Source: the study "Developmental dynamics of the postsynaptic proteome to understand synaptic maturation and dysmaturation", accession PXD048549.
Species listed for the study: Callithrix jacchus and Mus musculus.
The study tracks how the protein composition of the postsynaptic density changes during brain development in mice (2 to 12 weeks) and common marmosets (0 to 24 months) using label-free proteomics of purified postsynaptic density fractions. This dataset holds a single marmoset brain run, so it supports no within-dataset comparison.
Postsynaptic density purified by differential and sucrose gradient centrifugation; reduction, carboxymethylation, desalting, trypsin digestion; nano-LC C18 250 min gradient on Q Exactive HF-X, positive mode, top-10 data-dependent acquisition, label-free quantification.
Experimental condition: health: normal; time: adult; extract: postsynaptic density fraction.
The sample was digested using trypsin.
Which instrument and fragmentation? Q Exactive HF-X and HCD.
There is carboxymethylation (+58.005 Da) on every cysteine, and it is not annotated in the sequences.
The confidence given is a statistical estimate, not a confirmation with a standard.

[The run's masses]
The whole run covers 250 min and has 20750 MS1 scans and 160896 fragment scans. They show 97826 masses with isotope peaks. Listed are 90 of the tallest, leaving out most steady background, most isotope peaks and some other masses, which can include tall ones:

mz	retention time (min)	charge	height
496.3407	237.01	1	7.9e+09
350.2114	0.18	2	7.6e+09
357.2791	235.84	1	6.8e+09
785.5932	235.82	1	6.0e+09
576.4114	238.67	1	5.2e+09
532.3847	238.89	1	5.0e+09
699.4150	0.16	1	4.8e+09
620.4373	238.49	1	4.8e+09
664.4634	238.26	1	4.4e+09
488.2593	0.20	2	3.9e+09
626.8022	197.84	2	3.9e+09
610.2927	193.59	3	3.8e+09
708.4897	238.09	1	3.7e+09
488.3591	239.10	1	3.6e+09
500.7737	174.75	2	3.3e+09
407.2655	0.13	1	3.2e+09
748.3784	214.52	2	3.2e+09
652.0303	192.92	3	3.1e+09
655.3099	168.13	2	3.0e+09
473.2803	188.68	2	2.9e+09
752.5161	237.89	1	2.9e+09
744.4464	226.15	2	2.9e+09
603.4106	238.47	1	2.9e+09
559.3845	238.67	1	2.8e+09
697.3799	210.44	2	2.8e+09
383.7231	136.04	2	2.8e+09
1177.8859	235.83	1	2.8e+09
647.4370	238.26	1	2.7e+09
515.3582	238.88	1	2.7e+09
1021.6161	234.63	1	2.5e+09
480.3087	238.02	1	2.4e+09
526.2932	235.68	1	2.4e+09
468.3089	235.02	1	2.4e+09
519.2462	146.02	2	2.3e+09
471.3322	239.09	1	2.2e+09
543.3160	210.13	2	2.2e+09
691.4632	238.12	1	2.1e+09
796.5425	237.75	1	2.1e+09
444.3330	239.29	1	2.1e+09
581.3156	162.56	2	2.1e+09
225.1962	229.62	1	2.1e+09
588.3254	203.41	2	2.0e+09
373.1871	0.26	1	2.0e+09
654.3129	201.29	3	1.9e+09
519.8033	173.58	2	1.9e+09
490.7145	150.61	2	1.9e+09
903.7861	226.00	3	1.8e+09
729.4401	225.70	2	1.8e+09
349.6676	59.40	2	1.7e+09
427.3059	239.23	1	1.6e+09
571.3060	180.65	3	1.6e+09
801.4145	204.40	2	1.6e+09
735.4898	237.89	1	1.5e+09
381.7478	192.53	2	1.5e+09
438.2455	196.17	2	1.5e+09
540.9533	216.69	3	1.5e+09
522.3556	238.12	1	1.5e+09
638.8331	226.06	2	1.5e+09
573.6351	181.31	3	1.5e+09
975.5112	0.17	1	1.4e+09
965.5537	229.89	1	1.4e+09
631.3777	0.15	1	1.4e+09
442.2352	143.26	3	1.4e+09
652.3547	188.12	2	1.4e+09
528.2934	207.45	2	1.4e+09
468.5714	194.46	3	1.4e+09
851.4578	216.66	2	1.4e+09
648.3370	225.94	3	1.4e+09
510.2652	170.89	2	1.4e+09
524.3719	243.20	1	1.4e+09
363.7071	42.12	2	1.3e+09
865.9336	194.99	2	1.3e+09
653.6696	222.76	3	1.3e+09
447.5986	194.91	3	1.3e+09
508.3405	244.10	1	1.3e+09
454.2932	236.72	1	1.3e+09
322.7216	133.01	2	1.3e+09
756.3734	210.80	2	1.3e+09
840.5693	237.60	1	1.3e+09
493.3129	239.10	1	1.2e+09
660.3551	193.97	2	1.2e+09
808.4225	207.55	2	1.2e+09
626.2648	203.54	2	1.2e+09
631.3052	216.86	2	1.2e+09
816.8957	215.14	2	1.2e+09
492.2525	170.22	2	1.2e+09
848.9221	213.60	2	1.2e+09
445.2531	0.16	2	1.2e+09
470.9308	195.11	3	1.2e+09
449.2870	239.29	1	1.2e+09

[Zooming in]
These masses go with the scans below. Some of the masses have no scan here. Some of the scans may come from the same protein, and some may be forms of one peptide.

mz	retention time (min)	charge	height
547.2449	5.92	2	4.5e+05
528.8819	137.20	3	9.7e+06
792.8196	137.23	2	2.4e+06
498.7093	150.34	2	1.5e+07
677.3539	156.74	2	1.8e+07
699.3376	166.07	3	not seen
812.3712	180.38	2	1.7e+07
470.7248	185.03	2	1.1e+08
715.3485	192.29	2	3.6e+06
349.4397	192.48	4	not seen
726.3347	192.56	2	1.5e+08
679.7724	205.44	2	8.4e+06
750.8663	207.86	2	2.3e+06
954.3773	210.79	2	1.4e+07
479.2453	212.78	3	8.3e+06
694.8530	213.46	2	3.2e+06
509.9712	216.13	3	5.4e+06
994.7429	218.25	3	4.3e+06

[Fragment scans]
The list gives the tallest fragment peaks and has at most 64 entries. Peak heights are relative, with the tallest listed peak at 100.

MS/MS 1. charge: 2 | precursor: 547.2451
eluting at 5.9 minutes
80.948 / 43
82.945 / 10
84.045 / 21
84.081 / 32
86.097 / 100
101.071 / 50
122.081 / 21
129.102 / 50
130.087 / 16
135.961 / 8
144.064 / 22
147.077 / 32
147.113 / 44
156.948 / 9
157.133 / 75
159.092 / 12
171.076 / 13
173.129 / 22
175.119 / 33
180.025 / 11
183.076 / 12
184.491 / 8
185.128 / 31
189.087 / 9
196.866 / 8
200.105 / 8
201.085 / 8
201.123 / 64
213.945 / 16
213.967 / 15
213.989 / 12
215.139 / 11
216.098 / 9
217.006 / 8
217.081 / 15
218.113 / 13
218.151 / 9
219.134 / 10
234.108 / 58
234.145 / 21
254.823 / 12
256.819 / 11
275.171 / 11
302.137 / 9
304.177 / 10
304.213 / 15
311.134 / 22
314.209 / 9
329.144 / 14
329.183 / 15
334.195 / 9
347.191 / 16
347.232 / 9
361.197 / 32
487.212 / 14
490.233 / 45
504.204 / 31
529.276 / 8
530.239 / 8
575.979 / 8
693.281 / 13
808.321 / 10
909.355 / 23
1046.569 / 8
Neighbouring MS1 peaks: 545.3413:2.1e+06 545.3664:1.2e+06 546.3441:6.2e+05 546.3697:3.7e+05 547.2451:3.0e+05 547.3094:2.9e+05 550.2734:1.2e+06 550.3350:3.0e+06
Peaks accounted for:
- immonium E-H2O, 84.045
- immonium K-NH3, 84.081
- immonium L/I, 86.097
- immonium Q, 101.071
- y1-H2O, 129.102
- y1-NH3, 130.087
- y1, 147.113
- a2, 157.133
- b2, 185.128
- y2-NH3, 201.123
- y2, 218.151
- y3, 275.171
- y6, 693.281
- y7, 808.321
- y8, 909.355
Suggested sequence: ALTDCQEGAK, probability 99%

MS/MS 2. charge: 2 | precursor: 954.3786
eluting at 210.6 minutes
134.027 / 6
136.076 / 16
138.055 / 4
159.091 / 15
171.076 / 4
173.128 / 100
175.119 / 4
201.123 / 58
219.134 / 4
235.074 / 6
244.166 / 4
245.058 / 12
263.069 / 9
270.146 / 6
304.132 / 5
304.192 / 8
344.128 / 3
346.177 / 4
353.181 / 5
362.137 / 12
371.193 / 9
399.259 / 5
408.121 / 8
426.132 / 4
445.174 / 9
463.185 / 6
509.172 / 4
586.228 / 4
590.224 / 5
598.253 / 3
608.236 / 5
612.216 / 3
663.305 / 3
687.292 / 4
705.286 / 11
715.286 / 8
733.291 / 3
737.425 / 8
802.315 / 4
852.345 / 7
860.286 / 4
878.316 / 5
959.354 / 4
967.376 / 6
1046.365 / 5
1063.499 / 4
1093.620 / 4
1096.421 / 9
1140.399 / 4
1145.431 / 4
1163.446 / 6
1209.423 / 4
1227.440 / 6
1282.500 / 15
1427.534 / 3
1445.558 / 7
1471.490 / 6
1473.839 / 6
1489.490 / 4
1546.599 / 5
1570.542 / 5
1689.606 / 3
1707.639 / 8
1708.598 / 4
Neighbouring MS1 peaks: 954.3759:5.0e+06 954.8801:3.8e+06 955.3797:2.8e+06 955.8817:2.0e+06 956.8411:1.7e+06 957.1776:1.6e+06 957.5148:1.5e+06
Peaks accounted for:
- immonium Y, 136.076
- immonium W, 159.091
- a2, 173.128
- b2, 201.123
- y2, 219.134
- internal CT-CO, 235.074
- internal CT-H2O, 245.058
- internal CT, 263.069
- b3-H2O, 344.128
- b3, 362.137
- internal CTY-H2O, 408.121
- internal CTY, 426.132
- b4-H2O, 445.174
- b4, 463.185
- b5-H2O, 608.236
- y6, 705.286
- y7, 852.345
- y8, 967.376
- y9, 1096.421
- y10, 1282.500
- b11, 1427.534
- y11, 1445.558
- y12, 1546.599
- b12-H2O, 1570.542
- b13, 1689.606
- y13, 1707.639
Suggested sequence: TVCTYWEDFHSCTVT, probability 99%

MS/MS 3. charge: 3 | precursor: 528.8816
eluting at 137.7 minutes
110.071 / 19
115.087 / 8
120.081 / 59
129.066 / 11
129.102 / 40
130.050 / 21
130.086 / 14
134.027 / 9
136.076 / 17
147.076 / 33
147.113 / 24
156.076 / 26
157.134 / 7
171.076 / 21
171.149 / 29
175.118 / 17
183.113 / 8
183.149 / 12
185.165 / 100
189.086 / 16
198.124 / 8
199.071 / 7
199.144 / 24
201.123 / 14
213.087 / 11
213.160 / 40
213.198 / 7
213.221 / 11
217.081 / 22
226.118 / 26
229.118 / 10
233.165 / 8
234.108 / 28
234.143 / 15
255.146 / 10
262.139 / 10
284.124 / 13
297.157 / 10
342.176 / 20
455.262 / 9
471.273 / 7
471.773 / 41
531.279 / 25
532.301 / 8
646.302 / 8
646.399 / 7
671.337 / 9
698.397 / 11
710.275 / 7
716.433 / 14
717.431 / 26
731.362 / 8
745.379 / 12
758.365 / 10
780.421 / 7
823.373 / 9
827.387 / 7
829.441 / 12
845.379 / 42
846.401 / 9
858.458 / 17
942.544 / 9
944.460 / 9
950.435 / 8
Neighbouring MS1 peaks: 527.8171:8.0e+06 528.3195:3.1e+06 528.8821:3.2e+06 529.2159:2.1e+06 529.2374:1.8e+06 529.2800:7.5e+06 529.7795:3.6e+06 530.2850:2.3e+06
Peaks accounted for:
- y1-H2O, 129.102
- y1-NH3, 130.086
- y1, 147.113
- a2, 189.086
- b2-H2O, 199.071
- b2, 217.081
- y2, 262.139
- y8, 950.435
Suggested sequence: TDCQEGAKDMWDK, probability 75% / other, probability 25%

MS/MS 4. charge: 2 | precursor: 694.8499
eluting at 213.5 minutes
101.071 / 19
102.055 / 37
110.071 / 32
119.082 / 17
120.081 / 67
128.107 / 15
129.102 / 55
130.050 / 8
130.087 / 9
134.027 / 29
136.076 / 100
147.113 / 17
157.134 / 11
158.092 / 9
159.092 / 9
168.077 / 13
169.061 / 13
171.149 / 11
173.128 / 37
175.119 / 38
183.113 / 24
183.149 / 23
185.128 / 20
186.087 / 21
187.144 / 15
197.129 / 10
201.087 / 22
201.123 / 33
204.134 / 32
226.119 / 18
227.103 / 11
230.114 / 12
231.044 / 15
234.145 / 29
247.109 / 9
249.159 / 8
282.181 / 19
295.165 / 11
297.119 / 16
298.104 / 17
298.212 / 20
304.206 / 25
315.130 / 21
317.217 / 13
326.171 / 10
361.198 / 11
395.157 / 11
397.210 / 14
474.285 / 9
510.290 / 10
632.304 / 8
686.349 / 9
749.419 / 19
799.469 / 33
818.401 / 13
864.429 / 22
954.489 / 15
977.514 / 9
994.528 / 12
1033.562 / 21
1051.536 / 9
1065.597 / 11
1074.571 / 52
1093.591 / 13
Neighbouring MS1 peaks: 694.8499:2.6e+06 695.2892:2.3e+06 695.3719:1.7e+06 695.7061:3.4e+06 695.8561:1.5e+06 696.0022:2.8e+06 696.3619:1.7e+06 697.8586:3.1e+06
Peaks accounted for:
- a1, 101.071
- immonium E, 102.055
- immonium F, 120.081
- a2, 158.092
- immonium W, 159.092
- b2-H2O, 168.077
- b2-NH3, 169.061
- y1, 175.119
- b2, 186.087
- b3-H2O, 297.119
- b3-NH3, 298.104
- b3, 315.130
- internal PLD, 326.171
- y2, 361.198
- b4-NH3, 395.157
- internal GEPL, 397.210
- y3, 474.285
- y5, 749.419
- y6, 864.429
- y7, 977.514
- y8, 1074.571
Suggested sequence: QGEPLDQFLWR, probability 99%

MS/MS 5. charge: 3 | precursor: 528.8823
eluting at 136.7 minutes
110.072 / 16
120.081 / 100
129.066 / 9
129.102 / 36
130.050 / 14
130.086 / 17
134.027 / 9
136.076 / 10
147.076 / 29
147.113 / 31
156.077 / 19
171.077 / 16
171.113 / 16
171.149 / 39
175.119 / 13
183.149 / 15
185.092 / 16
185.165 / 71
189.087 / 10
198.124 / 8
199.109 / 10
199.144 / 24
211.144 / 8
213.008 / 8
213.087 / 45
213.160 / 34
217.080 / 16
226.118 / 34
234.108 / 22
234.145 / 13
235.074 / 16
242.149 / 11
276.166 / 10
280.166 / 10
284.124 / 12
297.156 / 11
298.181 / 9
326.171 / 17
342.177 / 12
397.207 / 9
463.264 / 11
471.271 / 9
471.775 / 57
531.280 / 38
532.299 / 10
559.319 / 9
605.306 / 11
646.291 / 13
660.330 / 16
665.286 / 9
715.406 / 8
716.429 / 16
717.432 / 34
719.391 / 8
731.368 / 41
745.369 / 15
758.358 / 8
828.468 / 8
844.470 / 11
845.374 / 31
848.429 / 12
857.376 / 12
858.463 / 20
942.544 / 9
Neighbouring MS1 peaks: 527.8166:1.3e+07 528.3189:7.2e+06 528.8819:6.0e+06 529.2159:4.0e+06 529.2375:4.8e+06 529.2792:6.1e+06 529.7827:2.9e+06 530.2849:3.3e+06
Peaks accounted for:
- y1-H2O, 129.102
- y1-NH3, 130.086
- y1, 147.113
- a2, 189.087
- b2, 217.080
Suggested sequence: TDCQEGAKDMWDK, probability 25% / KGEARCSSEDDDSK, probability 5% / other, probability 70%

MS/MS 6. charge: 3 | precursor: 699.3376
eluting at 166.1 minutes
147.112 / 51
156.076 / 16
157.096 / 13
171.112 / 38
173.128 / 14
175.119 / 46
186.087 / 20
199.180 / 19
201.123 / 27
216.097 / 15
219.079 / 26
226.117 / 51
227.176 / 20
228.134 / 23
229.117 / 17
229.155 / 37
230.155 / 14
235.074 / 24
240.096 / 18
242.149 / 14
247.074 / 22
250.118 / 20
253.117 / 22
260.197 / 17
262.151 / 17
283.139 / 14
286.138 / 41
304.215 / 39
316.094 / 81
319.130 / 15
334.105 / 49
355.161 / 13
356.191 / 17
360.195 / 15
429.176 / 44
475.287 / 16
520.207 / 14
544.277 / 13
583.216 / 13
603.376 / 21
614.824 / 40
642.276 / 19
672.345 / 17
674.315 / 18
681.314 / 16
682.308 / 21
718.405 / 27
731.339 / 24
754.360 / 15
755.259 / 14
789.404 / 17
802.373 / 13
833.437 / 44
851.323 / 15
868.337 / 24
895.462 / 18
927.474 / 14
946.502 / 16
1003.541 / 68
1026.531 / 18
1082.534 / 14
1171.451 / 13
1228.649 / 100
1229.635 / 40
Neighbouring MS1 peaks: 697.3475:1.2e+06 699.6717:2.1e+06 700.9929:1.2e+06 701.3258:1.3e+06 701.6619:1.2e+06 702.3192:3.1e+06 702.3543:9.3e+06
Peaks accounted for:
- y1, 147.112
- b2, 171.112
- y2, 260.197
- internal PQG, 283.139
- b3, 286.138
- b4-H2O, 355.161
- y4, 475.287
- b5, 520.207
- y5, 603.376
- y11++, 614.824
- y6, 718.405
- y7, 833.437
- b8-NH3, 851.323
- b8, 868.337
- y8, 946.502
- y9, 1003.541
- y11, 1228.649
Suggested sequence: LGDSM[Oxidation]ANYPQGLDDKTNIK, probability 99%

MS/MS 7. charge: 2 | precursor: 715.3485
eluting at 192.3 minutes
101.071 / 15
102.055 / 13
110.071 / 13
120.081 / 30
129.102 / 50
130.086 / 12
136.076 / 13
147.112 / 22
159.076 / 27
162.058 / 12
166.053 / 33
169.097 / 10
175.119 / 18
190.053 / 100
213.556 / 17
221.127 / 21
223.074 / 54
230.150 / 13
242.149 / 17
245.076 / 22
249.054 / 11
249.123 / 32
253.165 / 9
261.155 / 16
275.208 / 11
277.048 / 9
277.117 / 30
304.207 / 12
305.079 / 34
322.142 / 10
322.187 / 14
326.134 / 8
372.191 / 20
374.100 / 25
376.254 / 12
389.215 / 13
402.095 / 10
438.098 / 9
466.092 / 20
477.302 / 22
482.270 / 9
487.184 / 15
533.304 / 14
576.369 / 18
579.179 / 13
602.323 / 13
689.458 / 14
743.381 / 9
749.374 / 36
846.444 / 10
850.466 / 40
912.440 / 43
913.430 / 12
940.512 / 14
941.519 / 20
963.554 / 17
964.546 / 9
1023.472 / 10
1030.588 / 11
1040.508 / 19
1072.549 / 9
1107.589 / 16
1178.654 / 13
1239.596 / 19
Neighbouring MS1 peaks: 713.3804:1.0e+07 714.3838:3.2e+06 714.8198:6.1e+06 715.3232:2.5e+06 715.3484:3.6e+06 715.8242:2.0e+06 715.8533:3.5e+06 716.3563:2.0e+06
Peaks accounted for:
- immonium Q, 101.071
- a1, 102.055
- immonium F, 120.081
- immonium Y, 136.076
- y1, 175.119
- a2, 249.123
- b2, 277.117
- b3-H2O, 372.191
- internal FLQ, 389.215
- y5, 533.304
- y7, 749.374
- y8, 912.440
- y9-NH3, 1023.472
- y9, 1040.508
Suggested sequence: EFLQYSEGTLSR, probability 99%

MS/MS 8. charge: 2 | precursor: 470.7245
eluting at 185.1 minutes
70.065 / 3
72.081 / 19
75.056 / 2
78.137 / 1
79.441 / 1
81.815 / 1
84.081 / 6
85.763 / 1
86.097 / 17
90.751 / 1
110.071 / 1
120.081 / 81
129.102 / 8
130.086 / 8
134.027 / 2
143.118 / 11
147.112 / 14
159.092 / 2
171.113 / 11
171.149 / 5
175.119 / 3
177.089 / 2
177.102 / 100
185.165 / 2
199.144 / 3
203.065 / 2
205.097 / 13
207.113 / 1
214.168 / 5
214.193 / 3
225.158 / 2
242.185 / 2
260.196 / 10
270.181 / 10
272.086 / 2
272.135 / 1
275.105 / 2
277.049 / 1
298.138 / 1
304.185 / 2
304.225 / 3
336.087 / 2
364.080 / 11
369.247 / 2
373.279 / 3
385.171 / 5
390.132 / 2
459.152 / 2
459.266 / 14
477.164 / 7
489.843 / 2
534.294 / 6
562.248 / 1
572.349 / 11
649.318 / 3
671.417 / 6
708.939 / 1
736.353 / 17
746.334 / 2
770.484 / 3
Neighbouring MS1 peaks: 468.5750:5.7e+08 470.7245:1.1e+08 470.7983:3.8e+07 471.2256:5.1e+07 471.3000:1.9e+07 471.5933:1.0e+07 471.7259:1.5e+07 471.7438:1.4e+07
Peaks accounted for:
- immonium K-NH3, 84.081
- immonium L/I, 86.097
- immonium F, 120.081
- y1-H2O, 129.102
- y1-NH3, 130.086
- y1, 147.112
- a2, 177.102
- internal SD, 203.065
- b2, 205.097
- y2-H2O, 242.185
- y2, 260.196
- internal CL, 275.105
- internal DC, 277.049
- internal SDC, 364.080
- y3, 373.279
- internal DCL, 390.132
- internal SDCL, 477.164
- y4, 534.294
- y5, 649.318
- y6, 736.353
Suggested sequence: GFSDCLLK, probability 99%

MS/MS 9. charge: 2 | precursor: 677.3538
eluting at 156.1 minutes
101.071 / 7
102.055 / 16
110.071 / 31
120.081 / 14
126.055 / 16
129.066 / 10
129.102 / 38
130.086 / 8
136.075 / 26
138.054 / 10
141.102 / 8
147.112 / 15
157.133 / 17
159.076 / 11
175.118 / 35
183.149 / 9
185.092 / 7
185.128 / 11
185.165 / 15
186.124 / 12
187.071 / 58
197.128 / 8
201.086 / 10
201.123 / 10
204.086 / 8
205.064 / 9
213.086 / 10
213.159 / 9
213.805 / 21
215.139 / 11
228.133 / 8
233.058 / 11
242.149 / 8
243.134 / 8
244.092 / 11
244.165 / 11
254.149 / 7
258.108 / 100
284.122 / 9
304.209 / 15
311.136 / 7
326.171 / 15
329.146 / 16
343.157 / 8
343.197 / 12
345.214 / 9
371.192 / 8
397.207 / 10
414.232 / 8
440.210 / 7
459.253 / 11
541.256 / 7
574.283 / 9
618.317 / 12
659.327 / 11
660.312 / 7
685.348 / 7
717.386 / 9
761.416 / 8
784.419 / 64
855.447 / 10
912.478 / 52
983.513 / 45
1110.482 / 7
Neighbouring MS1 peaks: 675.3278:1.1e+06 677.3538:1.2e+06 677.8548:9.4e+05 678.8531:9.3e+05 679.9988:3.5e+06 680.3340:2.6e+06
Peaks accounted for:
- internal AG-CO, 101.071
- immonium E, 102.055
- internal AG, 129.066
- y1-H2O, 129.102
- y1-NH3, 130.086
- y1, 147.112
- internal AL-CO, 157.133
- a2, 159.076
- internal AL, 185.128
- b2, 187.071
- internal EA, 201.086
- internal LAG, 242.149
- y2, 244.165
- b3, 258.108
- internal PLD, 326.171
- internal LDN, 343.157
- a4, 343.197
- y3, 345.214
- b4, 371.192
- internal APLD, 397.207
- internal PLDN, 440.210
- y4, 459.253
- y5, 574.283
- y7, 784.419
- y8, 855.447
- y9, 912.478
- y10, 983.513
Suggested sequence: GEALAGAPLDNTPK, probability 99%

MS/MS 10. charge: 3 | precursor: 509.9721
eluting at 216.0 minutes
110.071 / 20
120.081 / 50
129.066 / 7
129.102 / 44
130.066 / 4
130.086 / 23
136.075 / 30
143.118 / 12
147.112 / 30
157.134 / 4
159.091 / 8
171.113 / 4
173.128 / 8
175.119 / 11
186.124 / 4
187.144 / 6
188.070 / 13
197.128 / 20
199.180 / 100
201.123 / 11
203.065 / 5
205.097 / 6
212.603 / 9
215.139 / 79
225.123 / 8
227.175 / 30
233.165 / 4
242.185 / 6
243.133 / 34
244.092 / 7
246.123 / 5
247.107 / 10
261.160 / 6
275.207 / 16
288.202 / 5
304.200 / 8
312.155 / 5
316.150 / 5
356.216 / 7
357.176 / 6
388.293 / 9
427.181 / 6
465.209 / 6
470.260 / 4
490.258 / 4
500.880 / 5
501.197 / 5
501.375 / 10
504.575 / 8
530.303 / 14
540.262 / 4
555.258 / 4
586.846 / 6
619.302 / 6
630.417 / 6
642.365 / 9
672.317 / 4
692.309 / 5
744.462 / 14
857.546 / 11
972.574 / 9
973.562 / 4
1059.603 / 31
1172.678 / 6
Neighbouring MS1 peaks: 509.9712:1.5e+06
Peaks accounted for:
- y1-H2O, 129.102
- y1-NH3, 130.086
- y1, 147.112
- a2, 199.180
- b2, 227.175
- y2, 275.207
- internal ISD, 316.150
- b3, 356.216
- internal LNE, 357.176
- y3, 388.293
- internal LNEL, 470.260
- y4, 501.375
- y9++, 530.303
- y10++, 586.846
- y5, 630.417
- y11-H2O++, 642.365
- y6, 744.462
- y7, 857.546
- y8, 972.574
- y9, 1059.603
- y10, 1172.678
Suggested sequence: LLEISDLNELLKK, probability 99%

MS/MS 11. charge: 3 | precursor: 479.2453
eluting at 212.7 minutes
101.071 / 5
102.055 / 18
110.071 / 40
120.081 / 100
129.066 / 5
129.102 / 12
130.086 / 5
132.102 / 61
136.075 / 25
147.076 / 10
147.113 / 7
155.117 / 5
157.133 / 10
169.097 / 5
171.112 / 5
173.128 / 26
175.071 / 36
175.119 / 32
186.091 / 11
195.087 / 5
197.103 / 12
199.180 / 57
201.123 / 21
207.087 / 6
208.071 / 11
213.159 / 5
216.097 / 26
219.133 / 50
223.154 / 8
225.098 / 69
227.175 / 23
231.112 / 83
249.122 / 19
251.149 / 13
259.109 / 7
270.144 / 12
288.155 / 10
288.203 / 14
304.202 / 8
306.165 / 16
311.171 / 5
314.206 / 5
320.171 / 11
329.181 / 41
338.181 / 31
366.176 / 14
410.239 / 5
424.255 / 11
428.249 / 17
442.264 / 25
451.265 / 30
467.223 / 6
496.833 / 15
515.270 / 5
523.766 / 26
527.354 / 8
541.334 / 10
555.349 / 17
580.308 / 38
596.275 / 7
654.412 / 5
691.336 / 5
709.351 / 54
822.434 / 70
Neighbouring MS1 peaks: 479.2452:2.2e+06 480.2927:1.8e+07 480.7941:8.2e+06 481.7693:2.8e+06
Peaks accounted for:
- a1, 102.055
- immonium H, 110.071
- immonium F, 120.081
- immonium Y, 136.075
- y1, 175.119
- a2, 249.122
- b2-H2O, 259.109
- y2, 288.203
- internal LSH-H2O, 320.171
- internal LSH, 338.181
- y3, 451.265
- internal SHLE, 467.223
- y8++, 523.766
- y4, 580.308
- y5-H2O, 691.336
- y5, 709.351
- y6, 822.434
Suggested sequence: EFLSHLEEYLR, probability 99%

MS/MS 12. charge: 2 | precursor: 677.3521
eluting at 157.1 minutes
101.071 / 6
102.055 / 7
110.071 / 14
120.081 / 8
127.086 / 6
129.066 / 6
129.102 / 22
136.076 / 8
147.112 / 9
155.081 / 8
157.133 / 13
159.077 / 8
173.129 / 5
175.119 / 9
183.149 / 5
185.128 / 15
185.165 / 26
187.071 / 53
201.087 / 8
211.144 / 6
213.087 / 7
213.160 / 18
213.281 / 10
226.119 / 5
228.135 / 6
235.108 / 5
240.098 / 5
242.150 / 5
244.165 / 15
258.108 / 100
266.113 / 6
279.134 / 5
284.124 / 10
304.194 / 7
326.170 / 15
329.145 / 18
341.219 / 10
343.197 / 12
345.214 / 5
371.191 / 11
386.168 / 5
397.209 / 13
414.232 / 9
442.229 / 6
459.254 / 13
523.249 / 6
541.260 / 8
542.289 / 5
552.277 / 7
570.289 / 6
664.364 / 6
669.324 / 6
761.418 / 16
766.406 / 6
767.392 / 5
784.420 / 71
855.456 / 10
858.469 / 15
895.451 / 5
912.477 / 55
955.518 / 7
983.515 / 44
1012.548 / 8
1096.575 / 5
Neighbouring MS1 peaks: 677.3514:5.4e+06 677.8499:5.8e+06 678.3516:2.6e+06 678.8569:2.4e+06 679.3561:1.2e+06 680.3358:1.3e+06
Same precursor as scan 9. The peaks in common include scan 9's y1, y2, y3, y4, y7, y8, y9 and y10.
Peaks accounted for:
- internal AG-CO, 101.071
- immonium E, 102.055
- internal AG, 129.066
- y1-H2O, 129.102
- y1, 147.112
- internal AL-CO, 157.133
- a2, 159.077
- internal PL-CO, 183.149
- internal AL, 185.128
- b2, 187.071
- internal EA, 201.087
- internal PL, 211.144
- internal GAP, 226.119
- b3-H2O, 240.098
- internal LAG, 242.150
- y2, 244.165
- b3, 258.108
- internal PLD, 326.170
- a4, 343.197
- y3, 345.214
- b4, 371.191
- internal APLD, 397.209
- a5, 414.232
- b5, 442.229
- y4, 459.254
- internal PLDNT, 541.260
- a7, 542.289
- b7-H2O, 552.277
- b7, 570.289
- y7-H2O, 766.406
- y7-NH3, 767.392
- y7, 784.420
- y8, 855.456
- b10, 895.451
- y9, 912.477
- y10, 983.515
Suggested sequence: GEALAGAPLDNTPK, probability 99%
Probably mixed in: LVEGPPPPPEPPK/2 at m/z 677.38, with b2 213.160, y3 341.219, y6 664.364, y7 761.418, y8 858.469, y9 955.518, y10 1012.548

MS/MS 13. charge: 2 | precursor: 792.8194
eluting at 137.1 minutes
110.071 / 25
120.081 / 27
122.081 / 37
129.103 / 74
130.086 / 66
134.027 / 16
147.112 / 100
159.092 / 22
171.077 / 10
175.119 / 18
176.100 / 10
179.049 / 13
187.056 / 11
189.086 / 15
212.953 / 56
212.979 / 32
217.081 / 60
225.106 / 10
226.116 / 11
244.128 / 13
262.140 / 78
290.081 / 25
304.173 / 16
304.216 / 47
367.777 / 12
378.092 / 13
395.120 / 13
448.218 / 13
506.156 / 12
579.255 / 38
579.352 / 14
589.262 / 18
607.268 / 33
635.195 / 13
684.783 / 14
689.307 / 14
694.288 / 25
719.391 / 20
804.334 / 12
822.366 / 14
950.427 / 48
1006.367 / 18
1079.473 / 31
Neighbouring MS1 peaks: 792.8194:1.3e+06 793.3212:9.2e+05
Peaks accounted for:
- y1-H2O, 129.103
- y1-NH3, 130.086
- y1, 147.112
- immonium W, 159.092
- a2, 189.086
- b2, 217.081
- y2-H2O, 244.128
- y2, 262.140
- internal CQ, 290.081
- b3, 378.092
- y3, 448.218
- b4, 506.156
- y4, 579.255
- b5, 635.195
- y11++, 684.783
- y5, 694.288
- y6, 822.366
- y8, 950.427
- b9, 1006.367
- y9, 1079.473
Suggested sequence: TDCQEGAKDMWDK, probability 99%

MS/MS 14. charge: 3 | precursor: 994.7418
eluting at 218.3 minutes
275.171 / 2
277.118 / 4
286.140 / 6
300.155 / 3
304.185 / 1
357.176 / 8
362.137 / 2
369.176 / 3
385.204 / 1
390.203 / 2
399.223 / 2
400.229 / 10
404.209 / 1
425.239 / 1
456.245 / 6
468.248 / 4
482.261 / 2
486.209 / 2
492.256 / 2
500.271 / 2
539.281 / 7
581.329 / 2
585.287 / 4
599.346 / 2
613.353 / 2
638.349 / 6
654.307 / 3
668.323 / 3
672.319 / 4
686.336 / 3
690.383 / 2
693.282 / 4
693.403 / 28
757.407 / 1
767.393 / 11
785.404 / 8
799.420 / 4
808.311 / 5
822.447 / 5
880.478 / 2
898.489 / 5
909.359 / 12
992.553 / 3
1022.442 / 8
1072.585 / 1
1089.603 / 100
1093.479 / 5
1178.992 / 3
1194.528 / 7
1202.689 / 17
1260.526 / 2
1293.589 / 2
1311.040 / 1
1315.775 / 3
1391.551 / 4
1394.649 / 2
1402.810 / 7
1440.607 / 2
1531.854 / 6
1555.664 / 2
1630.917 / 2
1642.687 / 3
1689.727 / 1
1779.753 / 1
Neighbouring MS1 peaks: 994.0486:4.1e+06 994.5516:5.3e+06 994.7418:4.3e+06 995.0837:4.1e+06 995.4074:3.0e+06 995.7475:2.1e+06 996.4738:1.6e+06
Against scan 2, the neutral mass is about 1074.46 Da heavier. The peaks in common include that scan's b3. Shifted by that mass: that scan's y2 to 1293.589 (y12 here), y6 to 1779.753 (y16 here).
Peaks accounted for:
- y3, 275.171
- b3, 362.137
- y4, 404.209
- y6, 693.282
- y7, 808.311
- y8, 909.359
- y9, 1022.442
- y10, 1093.479
- y20++, 1178.992
- y11, 1194.528
- y21++, 1260.526
- y12, 1293.589
- y22++, 1311.040
- y23++, 1391.551
- y13, 1394.649
- y14, 1555.664
- y15, 1642.687
- y16, 1779.753
Suggested sequence: TVCTYWEDFHSCTVTALTDCQEGAK, probability 99%
Probably mixed in: ADVAVESLIPGLEPPVPQR/2 at m/z 994.05, with b3 286.140, b4 357.176, y3 400.229, b5 456.245, b6 585.287, b7 672.319, y6 693.403, b8 785.404, y7 822.447, b9 898.489, y9 992.553, y10 1089.603, y11 1202.689, y12 1315.775, y13 1402.810, y15 1630.917

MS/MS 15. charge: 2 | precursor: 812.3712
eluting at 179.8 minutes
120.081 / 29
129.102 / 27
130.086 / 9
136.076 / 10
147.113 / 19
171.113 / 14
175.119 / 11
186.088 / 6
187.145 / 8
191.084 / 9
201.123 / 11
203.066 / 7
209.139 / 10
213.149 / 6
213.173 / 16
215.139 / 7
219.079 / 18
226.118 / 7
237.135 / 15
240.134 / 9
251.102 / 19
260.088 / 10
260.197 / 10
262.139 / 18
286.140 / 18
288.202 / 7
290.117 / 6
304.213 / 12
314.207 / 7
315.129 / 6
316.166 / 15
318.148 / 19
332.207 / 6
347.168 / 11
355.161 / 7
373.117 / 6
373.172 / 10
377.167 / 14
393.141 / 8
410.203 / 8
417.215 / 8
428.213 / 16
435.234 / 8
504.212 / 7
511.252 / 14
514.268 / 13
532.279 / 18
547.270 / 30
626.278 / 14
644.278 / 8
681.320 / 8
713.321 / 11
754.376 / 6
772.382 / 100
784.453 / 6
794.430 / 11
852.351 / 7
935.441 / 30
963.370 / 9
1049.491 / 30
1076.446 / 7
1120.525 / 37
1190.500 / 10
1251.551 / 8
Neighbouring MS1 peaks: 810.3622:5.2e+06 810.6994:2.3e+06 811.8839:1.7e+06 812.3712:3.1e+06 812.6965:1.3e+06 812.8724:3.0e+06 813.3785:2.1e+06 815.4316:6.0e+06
Relative to scan 6, this peptide measures about 472.26 Da lighter. Shared peaks include scan 6's b2, b3 and y1.
Peaks accounted for:
- y1-H2O, 129.102
- y1-NH3, 130.086
- immonium Y, 136.076
- y1, 147.113
- b2, 171.113
- internal AN, 186.088
- internal SM-CO, 191.084
- internal DS, 203.066
- internal SM, 219.079
- internal PQ, 226.118
- internal GDS, 260.088
- y2, 262.139
- b3, 286.140
- internal SMA, 290.117
- b4-H2O, 355.161
- b4, 373.172
- y3, 377.167
- b5, 504.212
- internal PQGLD, 511.252
- y5, 547.270
- y11++, 626.278
- y7-H2O, 754.376
- y7, 772.382
- b8, 852.351
- y8, 935.441
- y9, 1049.491
- y10, 1120.525
- y11, 1251.551
Suggested sequence: LGDSMANYPQGLDDK, probability 99%

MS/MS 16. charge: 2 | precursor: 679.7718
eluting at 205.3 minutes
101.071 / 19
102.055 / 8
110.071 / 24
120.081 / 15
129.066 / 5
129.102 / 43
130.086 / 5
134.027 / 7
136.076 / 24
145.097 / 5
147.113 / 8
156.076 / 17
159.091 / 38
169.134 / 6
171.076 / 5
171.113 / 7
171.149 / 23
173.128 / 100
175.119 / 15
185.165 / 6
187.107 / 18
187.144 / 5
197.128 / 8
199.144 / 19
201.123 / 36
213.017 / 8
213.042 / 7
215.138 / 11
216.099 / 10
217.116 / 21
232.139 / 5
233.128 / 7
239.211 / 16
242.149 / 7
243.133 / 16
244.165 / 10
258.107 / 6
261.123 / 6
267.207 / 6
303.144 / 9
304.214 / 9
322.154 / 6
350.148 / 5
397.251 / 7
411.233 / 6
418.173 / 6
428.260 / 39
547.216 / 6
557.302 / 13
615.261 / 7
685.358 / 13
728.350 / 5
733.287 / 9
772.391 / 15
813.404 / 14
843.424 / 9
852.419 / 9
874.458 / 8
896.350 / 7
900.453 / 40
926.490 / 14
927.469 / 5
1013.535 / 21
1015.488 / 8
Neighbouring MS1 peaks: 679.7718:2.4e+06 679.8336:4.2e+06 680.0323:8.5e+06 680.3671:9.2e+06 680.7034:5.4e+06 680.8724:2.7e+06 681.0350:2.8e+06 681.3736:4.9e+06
Compared with scan 2, the neutral mass is about 549.21 Da lighter. Recurring here: that scan's b2. Shifted by that mass: that scan's y6 to 156.076 (y1 here), y9 to 547.216 (y4 here), y10 to 733.287 (y5 here), y11 to 896.350 (y6 here).
Peaks accounted for:
- immonium E, 102.055
- immonium H, 110.071
- immonium F, 120.081
- immonium Y, 136.076
- y1, 156.076
- immonium W, 159.091
- a2, 173.128
- b2, 201.123
- y2, 303.144
- y3, 418.173
- y4, 547.216
- y5, 733.287
- y6, 896.350
Suggested sequence: TVCTYWEDFH, probability 95%

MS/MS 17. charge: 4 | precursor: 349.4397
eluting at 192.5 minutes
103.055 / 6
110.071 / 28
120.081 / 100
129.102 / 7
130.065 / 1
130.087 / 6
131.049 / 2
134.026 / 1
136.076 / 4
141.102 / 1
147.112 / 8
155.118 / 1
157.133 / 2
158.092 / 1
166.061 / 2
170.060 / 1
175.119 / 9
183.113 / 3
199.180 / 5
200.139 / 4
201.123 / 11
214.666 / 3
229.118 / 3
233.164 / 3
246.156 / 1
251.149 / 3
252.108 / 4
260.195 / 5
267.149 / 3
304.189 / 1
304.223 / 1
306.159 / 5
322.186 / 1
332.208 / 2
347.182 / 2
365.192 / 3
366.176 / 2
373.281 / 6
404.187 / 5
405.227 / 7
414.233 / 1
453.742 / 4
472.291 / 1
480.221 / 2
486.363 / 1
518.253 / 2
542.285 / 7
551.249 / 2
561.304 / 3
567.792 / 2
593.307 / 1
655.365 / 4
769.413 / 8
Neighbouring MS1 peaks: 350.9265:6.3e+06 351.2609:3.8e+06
Peaks accounted for:
- immonium H, 110.071
- immonium F, 120.081
- y1-NH3, 158.092
- y1, 175.119
- internal LD-CO, 201.123
- internal LD, 229.118
- a2, 233.164
- internal IH, 251.149
- internal HN, 252.108
- y2, 306.159
- internal IHN, 365.192
- internal DIH, 366.176
- y3, 405.227
- y7++, 453.742
- internal DIHN, 480.221
- y4, 542.285
- y9++, 567.792
- y5, 655.365
- y6, 769.413
Suggested sequence: FLDIHNIHVMR, probability 99%

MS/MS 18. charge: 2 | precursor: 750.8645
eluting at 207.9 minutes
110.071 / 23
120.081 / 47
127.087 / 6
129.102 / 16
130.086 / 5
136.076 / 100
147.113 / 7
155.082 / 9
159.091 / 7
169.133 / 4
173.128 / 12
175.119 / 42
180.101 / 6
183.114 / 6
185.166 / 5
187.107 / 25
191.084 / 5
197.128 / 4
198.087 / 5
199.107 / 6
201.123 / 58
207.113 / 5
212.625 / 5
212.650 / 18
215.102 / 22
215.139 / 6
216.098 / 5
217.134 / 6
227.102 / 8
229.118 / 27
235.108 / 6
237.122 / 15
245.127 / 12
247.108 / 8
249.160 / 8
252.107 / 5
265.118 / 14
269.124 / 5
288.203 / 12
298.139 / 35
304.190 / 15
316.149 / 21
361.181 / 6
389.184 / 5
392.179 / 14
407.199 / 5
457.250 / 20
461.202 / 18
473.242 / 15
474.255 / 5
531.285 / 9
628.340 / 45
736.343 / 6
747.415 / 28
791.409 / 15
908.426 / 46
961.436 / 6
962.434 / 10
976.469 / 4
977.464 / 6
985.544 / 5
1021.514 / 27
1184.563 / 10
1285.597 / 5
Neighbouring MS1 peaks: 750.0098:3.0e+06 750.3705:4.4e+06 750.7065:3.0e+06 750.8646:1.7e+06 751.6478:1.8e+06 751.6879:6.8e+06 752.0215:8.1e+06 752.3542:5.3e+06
Peaks accounted for:
- immonium F, 120.081
- immonium Y, 136.076
- internal VT-CO, 173.128
- y1, 175.119
- internal VT-H2O, 183.114
- a2, 187.107
- internal VT, 201.123
- b2, 215.102
- internal PF-CO, 217.134
- internal TY-CO, 237.122
- internal PF, 245.127
- internal TY-H2O, 247.108
- internal TY, 265.118
- b3-H2O, 298.139
- b3, 316.149
- b4-H2O, 461.202
- y7, 747.415
- y8, 908.426
- y9, 1021.514
- y10, 1184.563
Suggested sequence: DVTYICPFTGAVR with an M+1 precursor, probability 99%

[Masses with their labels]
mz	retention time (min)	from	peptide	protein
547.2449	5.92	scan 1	ALTDCQEGAK	Nrn1
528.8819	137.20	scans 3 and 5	TDCQEGAKDMWDK (uncertain)	Nrn1, if the peptide is right
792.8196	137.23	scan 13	TDCQEGAKDMWDK	Nrn1
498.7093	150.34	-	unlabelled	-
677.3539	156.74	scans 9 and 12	GEALAGAPLDNTPK	MRPL12
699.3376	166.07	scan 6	LGDSM[Oxidation]ANYPQGLDDKTNIK	Nrn1
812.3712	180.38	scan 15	LGDSMANYPQGLDDK	Nrn1
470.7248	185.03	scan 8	GFSDCLLK	Nrn1
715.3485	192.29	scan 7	EFLQYSEGTLSR	Arc
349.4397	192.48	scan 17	FLDIHNIHVMR	Mtmr2 (or a close relative)
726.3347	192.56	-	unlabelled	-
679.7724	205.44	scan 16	TVCTYWEDFH	Nrn1
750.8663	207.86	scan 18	DVTYICPFTGAVR with an M+1 precursor	Mtmr2
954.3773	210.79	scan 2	TVCTYWEDFHSCTVT	Nrn1
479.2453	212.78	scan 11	EFLSHLEEYLR	Arc
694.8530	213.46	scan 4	QGEPLDQFLWR	Arc
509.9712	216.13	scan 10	LLEISDLNELLKK	MRPL12
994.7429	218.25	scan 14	TVCTYWEDFHSCTVTALTDCQEGAK	Nrn1

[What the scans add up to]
- Scans 1, 2, 6, 8, 13, 14, 15 and 16: 8 peptides of Neuritin (Nrn1, Q8CFV4, Mus musculus). These scans cover residues 37-93 of its 142 residues. Scans 3 and 5 may belong here too.
- Scans 4, 7 and 11: 3 peptides of Activity-regulated cytoskeleton-associated protein (Arc, Q9WV31, Mus musculus). These scans cover residues 219-229, 270-281 and 294-304 of its 396 residues.
- Scans 9, 10 and 12: 2 peptides of Large ribosomal subunit protein bL12m (MRPL12, F7HX78). These scans cover residues 45-58 and 76-88 of its 198 residues.
- Scans 17 and 18: 2 peptides of Phosphatidylinositol-3,5-bisphosphate 3-phosphatase MTMR2 (Mtmr2, Q9Z2D1, Mus musculus). These scans cover residues 90-102 and 350-360 of its 643 residues. 1 of the peptides could also come from a close relative.